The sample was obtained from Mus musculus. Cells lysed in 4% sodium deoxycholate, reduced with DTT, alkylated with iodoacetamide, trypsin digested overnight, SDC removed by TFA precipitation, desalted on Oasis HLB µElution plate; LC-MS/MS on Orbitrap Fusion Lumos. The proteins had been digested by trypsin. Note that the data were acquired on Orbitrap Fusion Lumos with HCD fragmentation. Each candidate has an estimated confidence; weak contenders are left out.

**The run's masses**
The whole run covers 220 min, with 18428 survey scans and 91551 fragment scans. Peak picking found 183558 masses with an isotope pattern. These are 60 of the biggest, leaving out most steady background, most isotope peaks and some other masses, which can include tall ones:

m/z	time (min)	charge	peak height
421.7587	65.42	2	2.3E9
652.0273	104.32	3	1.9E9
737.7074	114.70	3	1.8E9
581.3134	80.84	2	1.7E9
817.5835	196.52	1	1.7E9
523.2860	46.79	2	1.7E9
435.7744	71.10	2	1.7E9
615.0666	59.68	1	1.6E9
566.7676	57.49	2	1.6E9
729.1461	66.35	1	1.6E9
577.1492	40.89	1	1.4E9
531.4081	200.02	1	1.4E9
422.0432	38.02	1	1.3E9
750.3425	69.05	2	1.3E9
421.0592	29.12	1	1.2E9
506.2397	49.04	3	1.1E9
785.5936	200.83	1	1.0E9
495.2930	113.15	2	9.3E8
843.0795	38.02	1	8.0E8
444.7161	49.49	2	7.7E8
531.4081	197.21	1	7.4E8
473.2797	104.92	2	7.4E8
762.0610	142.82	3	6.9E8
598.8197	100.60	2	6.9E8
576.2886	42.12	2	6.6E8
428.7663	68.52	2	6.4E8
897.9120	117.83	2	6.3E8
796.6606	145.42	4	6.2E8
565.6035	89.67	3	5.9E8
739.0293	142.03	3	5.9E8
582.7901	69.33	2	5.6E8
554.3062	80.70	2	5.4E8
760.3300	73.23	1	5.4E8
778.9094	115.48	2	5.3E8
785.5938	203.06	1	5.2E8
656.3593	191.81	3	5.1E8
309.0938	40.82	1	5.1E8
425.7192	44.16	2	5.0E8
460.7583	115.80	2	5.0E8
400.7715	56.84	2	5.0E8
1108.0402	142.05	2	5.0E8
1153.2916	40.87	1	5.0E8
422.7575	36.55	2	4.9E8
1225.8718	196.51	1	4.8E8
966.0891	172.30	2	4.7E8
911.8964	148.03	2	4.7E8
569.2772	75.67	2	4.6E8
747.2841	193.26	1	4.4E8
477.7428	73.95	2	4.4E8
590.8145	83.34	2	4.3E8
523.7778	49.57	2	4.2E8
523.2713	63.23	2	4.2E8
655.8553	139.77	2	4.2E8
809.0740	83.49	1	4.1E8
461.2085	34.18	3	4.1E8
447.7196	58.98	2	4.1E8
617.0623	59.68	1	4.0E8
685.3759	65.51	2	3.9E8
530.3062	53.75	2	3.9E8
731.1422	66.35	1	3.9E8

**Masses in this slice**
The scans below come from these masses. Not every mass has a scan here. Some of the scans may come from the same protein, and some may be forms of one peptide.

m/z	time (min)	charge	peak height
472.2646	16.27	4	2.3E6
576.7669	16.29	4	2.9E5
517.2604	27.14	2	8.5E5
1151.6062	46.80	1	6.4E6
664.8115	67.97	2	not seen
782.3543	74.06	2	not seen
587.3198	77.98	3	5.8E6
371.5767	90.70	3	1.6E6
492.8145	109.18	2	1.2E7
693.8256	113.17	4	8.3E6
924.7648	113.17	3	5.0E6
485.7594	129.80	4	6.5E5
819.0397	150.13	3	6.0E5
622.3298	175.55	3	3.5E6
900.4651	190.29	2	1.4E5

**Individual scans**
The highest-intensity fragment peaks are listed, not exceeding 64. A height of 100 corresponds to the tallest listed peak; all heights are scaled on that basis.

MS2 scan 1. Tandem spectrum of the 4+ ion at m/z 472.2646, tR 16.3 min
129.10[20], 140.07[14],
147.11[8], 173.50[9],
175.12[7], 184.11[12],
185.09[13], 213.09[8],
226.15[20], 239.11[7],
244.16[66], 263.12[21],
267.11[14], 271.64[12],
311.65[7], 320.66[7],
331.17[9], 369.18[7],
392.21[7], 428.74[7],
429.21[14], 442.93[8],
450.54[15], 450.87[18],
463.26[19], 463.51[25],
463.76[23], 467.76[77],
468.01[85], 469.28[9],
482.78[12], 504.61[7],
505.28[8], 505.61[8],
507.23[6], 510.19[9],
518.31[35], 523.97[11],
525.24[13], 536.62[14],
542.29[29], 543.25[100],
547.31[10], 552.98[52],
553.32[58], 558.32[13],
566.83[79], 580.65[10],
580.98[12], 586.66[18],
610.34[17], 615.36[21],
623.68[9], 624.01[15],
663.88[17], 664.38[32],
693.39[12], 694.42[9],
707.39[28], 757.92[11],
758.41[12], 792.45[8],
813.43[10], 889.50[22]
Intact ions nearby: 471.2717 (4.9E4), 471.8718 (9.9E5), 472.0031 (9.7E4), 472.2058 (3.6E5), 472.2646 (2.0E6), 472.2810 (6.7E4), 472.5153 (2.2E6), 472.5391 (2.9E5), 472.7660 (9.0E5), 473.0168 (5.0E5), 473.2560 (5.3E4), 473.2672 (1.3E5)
Interpreted peaks:
- y1+, 147.11
- y2+, 244.16
- y4+, 469.28
- y6+, 694.42
- y9++, 482.78
- y10++, 518.31
- y11++, 566.83
- y12++, 615.36
- y13++, 663.88
- y13+++, 442.93
- y15+++, 523.97
- y16+++, 552.98
- y17+++, 586.66
- b15++, 757.92
- b15+++, 505.61
- b17+++, 580.65
- y1-H2O+, 129.10
- y2-H2O+, 226.15
- y11-NH3++, 558.32
- b2-NH3+, 213.09
- b5-NH3+, 543.25
- b5-H2O++, 271.64
- b6-NH3++, 320.66
- b7-NH3++, 369.18
- b16-NH3++, 813.43
- p-H2O++++, 467.76
- p-NH3++++, 468.01
- internal SSR, 331.17
- y16+++ iso1, 553.32
- b17+++ iso1, 580.98
- b15++ iso1, 758.41
Rank 1: QTSSRPPPAGGRPKPQPK
Match probability: 99%

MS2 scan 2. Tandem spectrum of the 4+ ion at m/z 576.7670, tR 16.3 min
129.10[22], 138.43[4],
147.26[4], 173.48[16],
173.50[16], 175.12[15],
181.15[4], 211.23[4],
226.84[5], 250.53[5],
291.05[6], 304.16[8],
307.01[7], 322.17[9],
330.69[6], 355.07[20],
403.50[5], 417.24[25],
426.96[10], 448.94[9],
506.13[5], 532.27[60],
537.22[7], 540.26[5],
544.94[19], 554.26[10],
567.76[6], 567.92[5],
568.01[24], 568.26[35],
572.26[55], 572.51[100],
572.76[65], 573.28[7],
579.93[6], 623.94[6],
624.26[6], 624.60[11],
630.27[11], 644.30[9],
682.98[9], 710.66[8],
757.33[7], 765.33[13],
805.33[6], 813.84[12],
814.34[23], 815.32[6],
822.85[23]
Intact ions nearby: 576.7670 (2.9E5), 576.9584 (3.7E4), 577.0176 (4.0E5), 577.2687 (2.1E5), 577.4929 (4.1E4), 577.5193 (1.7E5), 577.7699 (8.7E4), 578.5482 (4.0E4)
Interpreted peaks: -
Rank 1: no reliable match

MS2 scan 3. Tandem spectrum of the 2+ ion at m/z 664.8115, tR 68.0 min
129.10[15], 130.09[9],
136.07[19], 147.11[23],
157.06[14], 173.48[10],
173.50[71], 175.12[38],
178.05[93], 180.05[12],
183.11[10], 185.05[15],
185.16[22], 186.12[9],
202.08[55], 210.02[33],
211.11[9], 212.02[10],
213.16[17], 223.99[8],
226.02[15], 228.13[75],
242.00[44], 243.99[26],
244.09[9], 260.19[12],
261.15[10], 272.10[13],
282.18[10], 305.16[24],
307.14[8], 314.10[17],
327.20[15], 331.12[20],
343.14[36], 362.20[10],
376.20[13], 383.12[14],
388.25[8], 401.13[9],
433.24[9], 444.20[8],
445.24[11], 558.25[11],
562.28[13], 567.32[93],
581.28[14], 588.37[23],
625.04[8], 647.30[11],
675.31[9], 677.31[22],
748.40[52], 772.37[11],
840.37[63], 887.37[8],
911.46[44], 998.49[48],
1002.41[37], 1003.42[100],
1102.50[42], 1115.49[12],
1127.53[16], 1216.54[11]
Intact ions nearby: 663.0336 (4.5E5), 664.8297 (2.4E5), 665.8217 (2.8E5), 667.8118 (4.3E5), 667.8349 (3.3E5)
Interpreted peaks:
- y1+, 147.11
- y2+, 260.19
- y3+, 388.25
- y5+, 588.37
- y6+, 748.40
- y7+, 911.46
- y8+, 998.49
- y9+, 1127.53
- b2+, 202.08
- b3+, 331.12
- y1-H2O+, 129.10
- y1-NH3+, 130.09
- b2-NH3+, 185.05
- b3-NH3+, 314.10
- b4-NH3+, 401.13
- Y immonium, 136.07
Rank 1: SNESYC[Carbamidomethyl]SLQIK
Match probability: 99%

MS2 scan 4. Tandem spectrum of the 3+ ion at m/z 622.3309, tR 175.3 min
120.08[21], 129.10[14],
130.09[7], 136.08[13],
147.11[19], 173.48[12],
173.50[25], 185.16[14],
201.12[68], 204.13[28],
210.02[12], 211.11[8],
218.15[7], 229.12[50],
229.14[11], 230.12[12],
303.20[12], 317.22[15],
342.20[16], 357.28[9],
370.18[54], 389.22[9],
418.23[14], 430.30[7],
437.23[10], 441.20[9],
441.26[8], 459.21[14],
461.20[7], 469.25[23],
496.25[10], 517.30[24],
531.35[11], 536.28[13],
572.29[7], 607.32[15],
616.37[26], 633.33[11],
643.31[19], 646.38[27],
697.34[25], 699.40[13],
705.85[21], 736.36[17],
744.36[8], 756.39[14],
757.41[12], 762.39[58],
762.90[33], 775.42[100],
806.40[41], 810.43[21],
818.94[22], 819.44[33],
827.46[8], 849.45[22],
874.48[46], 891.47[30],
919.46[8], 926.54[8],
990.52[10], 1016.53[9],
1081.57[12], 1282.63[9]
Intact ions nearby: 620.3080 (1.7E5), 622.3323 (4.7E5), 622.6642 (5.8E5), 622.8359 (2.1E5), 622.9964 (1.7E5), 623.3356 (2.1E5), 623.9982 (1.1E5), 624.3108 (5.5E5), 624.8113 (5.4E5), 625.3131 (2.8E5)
Interpreted peaks: -
Rank 1: no reliable match

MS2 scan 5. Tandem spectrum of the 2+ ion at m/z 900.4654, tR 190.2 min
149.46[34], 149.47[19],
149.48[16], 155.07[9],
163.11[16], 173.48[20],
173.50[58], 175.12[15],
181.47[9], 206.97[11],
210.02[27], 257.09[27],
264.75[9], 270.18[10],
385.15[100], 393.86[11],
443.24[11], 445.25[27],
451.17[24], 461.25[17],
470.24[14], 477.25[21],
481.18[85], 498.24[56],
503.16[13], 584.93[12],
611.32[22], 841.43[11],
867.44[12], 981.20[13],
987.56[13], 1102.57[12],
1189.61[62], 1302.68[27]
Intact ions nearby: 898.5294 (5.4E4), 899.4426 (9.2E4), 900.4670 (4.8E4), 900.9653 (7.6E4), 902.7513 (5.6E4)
Interpreted peaks:
- y1+, 175.12
- y8+, 987.56
- y9+, 1102.57
- y10+, 1189.61
- y11+, 1302.68
- b2+, 257.09
- b3+, 385.15
- b4+, 498.24
- b5+, 611.32
- a4+, 470.24
Rank 1: C[Pyro-carbamidomethyl]LQLLSDLEELEAKR
Match probability: 75%

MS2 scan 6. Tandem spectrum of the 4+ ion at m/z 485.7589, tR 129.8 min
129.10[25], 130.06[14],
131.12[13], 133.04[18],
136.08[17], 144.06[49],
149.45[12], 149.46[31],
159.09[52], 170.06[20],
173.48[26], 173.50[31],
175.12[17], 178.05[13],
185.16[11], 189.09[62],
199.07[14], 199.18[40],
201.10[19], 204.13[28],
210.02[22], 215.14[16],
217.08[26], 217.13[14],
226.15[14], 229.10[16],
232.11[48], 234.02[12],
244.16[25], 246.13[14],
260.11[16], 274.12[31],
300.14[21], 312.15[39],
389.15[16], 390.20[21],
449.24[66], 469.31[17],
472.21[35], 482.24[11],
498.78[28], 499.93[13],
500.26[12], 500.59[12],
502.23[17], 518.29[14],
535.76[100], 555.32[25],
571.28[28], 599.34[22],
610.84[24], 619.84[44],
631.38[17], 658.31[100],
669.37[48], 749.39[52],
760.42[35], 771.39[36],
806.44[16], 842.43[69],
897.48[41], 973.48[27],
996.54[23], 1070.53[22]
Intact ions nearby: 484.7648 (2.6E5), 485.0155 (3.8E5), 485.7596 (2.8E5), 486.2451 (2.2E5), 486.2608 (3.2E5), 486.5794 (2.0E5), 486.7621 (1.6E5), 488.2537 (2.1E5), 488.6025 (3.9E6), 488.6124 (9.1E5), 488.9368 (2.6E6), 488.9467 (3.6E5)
Interpreted peaks:
- y2+, 204.13
- y4+, 390.20
- y5+, 518.29
- y6+, 631.38
- y7+, 760.42
- y8+, 897.48
- y8++, 449.24
- y9+, 996.54
- y9++, 498.78
- y10++, 555.32
- y11++, 619.84
- y12++, 669.37
- y13++, 749.39
- y13+++, 499.93
- b2+, 217.08
- y1-H2O+, 129.10
- y11-H2O++, 610.84
- b2-H2O+, 199.07
- b3-H2O+, 312.15
- a2+, 189.09
- internal C[Carbamidomethyl]VE, 389.15
- internal LC[Carbamidomethyl]VE, 502.23
- C(cam) immonium, 133.04
Rank 1: DTLLC[Carbamidomethyl]VEIVHELKGEGK
Match probability: 99%
Apparently also in the isolation window: WSLPMALSVC[Carbamidomethyl]HR/3 at m/z 486.24, with y1+ 175.12, b2+ 274.12, y3+ 472.21, y4+ 571.28, y5+ 658.31, y6+ 771.39, y7+ 842.43, y8+ 973.48, y9+ 1070.53

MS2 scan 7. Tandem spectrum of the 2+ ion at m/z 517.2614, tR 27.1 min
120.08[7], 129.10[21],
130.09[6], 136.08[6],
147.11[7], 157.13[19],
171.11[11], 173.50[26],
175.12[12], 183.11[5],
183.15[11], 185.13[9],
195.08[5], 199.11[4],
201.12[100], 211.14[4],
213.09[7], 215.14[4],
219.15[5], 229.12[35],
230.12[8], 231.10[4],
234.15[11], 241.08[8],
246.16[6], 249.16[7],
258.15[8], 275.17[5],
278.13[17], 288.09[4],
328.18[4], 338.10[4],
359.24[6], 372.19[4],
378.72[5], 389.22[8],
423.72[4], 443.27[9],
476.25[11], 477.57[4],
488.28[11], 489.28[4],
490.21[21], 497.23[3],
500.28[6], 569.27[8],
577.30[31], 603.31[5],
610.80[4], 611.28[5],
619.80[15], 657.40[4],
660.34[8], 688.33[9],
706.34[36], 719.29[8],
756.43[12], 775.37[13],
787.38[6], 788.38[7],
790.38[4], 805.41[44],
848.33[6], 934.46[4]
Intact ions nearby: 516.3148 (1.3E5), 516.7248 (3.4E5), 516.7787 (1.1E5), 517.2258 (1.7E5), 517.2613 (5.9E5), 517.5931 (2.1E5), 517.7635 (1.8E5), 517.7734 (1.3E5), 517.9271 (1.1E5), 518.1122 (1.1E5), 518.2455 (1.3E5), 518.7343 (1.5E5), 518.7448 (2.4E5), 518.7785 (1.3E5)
Interpreted peaks:
- y1+, 147.11
- y2+, 275.17
- y3+, 389.22
- y4+, 476.25
- y5+, 577.30
- y6+, 706.34
- y7+, 805.41
- b2+, 229.12
- b3+, 328.18
- y1-H2O+, 129.10
- y1-NH3+, 130.09
- y2-NH3+, 258.15
- y3-NH3+, 372.19
- y4-NH3++, 230.12
- y6-H2O+, 688.33
- y7-NH3+, 788.38
- a2+, 201.12
Rank 1: DIVETSNQK
Match probability: 99%

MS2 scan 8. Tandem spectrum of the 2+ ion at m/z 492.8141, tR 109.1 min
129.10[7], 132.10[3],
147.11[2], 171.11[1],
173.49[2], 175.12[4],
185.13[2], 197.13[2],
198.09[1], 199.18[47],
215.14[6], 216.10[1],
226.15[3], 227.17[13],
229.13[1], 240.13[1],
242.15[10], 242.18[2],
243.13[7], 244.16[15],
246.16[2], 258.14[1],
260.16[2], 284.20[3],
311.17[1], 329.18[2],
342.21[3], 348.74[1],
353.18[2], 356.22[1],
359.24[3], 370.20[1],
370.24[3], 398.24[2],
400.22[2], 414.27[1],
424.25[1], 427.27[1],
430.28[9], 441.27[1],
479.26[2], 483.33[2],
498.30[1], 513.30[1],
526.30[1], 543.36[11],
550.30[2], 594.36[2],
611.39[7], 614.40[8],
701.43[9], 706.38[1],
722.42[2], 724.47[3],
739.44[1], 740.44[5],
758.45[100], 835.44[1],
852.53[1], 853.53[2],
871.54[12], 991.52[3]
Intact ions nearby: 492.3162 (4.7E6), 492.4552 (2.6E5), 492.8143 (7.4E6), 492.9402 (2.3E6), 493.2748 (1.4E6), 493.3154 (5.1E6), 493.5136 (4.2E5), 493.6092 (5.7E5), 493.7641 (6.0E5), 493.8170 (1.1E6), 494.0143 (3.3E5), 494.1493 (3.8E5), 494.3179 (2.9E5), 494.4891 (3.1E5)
Interpreted peaks:
- y1+, 175.12
- y2+, 246.16
- y3+, 359.24
- y4+, 430.28
- y5+, 543.36
- y6+, 614.40
- y7+, 701.43
- y8+, 758.45
- y9+, 871.54
- b2+, 227.17
- b3+, 284.20
- y2-NH3+, 229.13
- y3-NH3+, 342.21
- y8-H2O+, 740.44
- y9-H2O+, 853.53
- y9-H2O++, 427.27
- b5-H2O+, 424.25
- a2+, 199.18
- internal LG, 171.11
- internal AL, 185.13
- internal GSA-H2O, 198.09
- internal GSA, 216.10
- internal LGS-H2O, 240.13
- internal LGS, 258.14
- internal LGSA, 329.18
Rank 1: LLGSALALAR
Match probability: 99%
Apparently also in the isolation window: LKQIGALQL/2 at m/z 492.32, with y1+ 132.10, b2+ 242.18, y2+ 260.16, b3+ 370.24, b4+ 483.33, b6+ 611.39, b7+ 724.47, b8+ 852.53

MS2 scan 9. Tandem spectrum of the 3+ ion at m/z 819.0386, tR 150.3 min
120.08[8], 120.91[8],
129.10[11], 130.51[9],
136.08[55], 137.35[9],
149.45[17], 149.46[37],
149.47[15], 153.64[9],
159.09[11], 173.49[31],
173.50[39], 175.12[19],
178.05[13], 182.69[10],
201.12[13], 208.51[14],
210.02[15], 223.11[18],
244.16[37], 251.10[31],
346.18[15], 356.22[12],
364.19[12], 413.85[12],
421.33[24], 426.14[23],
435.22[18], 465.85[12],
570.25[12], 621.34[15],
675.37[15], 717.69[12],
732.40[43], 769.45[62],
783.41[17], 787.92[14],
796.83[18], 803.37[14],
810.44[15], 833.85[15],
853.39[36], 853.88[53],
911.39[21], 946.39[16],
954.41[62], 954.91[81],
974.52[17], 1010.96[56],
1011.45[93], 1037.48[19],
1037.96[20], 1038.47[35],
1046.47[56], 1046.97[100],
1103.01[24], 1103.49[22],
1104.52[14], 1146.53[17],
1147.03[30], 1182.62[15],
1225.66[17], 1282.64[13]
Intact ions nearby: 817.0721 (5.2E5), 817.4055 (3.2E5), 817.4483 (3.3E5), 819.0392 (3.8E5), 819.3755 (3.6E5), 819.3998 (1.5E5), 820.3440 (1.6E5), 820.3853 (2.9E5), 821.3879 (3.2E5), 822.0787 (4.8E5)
Interpreted peaks:
- y1+, 175.12
- y6+, 783.41
- y13++, 796.83
- y14++, 853.39
- y16++, 954.41
- y17++, 1010.96
- y18++, 1046.47
- y19++, 1103.01
- y20++, 1146.53
- b2+, 251.10
- b3+, 364.19
- b4+, 435.22
- y18-NH3++, 1037.96
- b3-H2O+, 346.18
- a2+, 223.11
- F immonium, 120.08
- Y immonium, 136.08
- y16++ iso1, 954.91
- y18-NH3++ iso1, 1038.47
- y18++ iso1, 1046.97
- y20++ iso1, 1147.03
Rank 1: YSIALSDIGDNENEEYLNFAR with a sodium ion in place of a proton (+21.982 Da) (unlocalised)
Match probability: 40%

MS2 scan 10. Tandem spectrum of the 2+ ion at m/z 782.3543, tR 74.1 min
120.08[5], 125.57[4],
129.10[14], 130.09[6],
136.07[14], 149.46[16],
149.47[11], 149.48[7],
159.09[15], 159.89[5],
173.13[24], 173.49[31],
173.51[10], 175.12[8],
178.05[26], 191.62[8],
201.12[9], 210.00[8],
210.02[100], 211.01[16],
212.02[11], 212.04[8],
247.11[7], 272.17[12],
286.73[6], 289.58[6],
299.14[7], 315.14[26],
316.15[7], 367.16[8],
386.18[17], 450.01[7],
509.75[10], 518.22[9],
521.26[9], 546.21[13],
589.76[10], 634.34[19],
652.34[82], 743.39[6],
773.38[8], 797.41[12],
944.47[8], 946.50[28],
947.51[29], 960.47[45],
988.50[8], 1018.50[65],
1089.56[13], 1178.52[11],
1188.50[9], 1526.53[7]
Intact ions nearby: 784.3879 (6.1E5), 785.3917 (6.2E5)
Interpreted peaks:
- y1+, 175.12
- y2+, 272.17
- y6+, 652.34
- y10+, 1018.50
- y10++, 509.75
- y11+, 1178.52
- y11++, 589.76
- b3+, 315.14
- b4+, 386.18
- b5+, 546.21
- a5+, 518.22
- internal PGPD, 367.16
- W immonium, 159.09
Rank 1: AGWAC[Carbamidomethyl]PGPDPGPEPR
Match probability: 90%

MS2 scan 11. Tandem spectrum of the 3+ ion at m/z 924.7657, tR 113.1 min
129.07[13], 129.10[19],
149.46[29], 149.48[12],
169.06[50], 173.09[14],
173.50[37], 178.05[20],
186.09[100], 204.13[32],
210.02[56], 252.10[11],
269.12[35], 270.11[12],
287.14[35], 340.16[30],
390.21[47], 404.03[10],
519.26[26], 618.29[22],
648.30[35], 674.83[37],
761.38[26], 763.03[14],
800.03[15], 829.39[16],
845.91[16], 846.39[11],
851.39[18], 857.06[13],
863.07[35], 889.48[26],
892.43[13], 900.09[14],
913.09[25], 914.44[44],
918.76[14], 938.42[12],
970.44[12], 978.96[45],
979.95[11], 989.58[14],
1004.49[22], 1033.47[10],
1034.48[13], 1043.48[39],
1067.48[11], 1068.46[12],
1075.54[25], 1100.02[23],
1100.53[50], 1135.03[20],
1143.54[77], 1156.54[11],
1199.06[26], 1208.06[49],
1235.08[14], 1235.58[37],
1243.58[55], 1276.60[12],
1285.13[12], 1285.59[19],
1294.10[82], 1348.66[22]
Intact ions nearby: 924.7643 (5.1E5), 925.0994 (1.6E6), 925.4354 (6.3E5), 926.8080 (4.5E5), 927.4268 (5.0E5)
Interpreted peaks:
- y2+, 204.13
- y3+, 390.21
- y4+, 519.26
- y5+, 648.30
- y6+, 761.38
- y7+, 889.48
- y9+, 1075.54
- y10+, 1235.58
- y10++, 618.29
- y11+, 1348.66
- y11++, 674.83
- y14++, 845.91
- y15++, 914.44
- y16++, 978.96
- y17++, 1043.48
- y18++, 1100.02
- y19++, 1143.54
- y20++, 1208.06
- y21++, 1243.58
- y21+++, 829.39
- y22++, 1294.10
- y22+++, 863.07
- b2+, 186.09
- b3+, 287.14
- y1-H2O+, 129.10
- y16-NH3++, 970.44
- y17-H2O++, 1034.48
- y19-NH3++, 1135.03
- y20-H2O++, 1199.06
- y21-NH3++, 1235.08
- y22-NH3++, 1285.59
- b2-NH3+, 169.06
- b3-H2O+, 269.12
- b3-NH3+, 270.11
- b4-H2O+, 340.16
- p-H2O+++, 918.76
- internal TA, 173.09
- y18++ iso1, 1100.53
Rank 1: GQTAESLEEHNLDIC[Carbamidomethyl]ADKIEEWGK
Match probability: 99%

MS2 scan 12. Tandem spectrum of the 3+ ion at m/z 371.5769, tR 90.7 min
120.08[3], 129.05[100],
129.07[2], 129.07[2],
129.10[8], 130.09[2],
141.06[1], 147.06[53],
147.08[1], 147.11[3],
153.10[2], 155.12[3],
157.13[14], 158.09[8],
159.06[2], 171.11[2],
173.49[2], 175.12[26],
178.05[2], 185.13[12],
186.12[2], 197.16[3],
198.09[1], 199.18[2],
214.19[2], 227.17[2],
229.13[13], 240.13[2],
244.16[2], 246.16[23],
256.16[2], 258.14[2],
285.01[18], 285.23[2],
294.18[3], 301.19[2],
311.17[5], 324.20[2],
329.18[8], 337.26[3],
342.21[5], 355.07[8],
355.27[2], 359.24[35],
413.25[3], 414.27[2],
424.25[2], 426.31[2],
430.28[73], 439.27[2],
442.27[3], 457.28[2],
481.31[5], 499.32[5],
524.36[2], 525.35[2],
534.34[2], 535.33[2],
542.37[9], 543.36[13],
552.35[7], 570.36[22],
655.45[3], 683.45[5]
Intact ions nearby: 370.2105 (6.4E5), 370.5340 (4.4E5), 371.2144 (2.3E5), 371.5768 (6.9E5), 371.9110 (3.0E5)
Relative to scan 8, the neutral mass is about 128.10 Da heavier. The peaks in common include that scan's y1+, y2+, y3+, y4+ and y5+. Moved by the same mass: that scan's b2+ to 355.27 (b3+ here).
Interpreted peaks:
- y1+, 175.12
- y2+, 246.16
- y3+, 359.24
- y4+, 430.28
- y5+, 543.36
- b3+, 355.27
- b5+, 499.32
- b6+, 570.36
- b7+, 683.45
- y1-NH3+, 158.09
- y2-NH3+, 229.13
- y3-NH3+, 342.21
- y4-NH3+, 413.25
- b3-H2O+, 337.26
- b5-H2O+, 481.31
- b6-H2O+, 552.35
- a2+, 214.19
- a6+, 542.37
- a7+, 655.45
- internal AL-CO, 157.13
- internal LG, 171.11
- internal AL, 185.13
- internal LL-CO, 199.18
- internal LL, 227.17
- internal LGS-H2O, 240.13
- internal ALA, 256.16
- internal LGS, 258.14
- internal LGSA, 329.18
Rank 1: KLLGSALALAR
Match probability: 99%

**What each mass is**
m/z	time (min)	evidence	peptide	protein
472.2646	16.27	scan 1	QTSSRPPPAGGRPKPQPK	Myo1e
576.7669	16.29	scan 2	unknown	-
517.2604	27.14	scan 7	DIVETSNQK	Cmtr1
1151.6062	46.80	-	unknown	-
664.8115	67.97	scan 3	SNESYC[Carbamidomethyl]SLQIK	Cmtr1
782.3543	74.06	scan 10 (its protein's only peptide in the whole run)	AGWAC[Carbamidomethyl]PGPDPGPEPR	Actr5 (rests on one peptide)
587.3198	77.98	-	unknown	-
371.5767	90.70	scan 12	KLLGSALALAR	Cybb
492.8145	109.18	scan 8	LLGSALALAR	Cybb
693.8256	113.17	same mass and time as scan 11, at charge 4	GQTAESLEEHNLDIC[Carbamidomethyl]ADKIEEWGK	Cybb
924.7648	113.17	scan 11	GQTAESLEEHNLDIC[Carbamidomethyl]ADKIEEWGK	Cybb
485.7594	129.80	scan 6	DTLLC[Carbamidomethyl]VEIVHELKGEGK	Cmtr1
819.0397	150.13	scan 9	YSIALSDIGDNENEEYLNFAR with a sodium ion in place of a proton (+21.982 Da); the site is not settled (only a guess)	Cybb, if the peptide is right
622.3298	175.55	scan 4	unknown	-
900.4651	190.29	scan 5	C[Pyro-carbamidomethyl]LQLLSDLEELEAKR (uncertain)	Vma22, if the peptide is right

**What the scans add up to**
- Scans 3, 6 and 7: 3 peptides of Cap-specific mRNA (nucleoside-2'-O-)-methyltransferase 1 (Cmtr1, Q9DBC3). These scans cover residues 114-122, 498-508 and 633-649 of its 837 residues.
- Scans 8, 11 and 12: 3 peptides of NADPH oxidase 2 (Cybb, Q61093). These scans cover residues 44-54 and 230-253 of its 570 residues. Scan 9 may belong here too.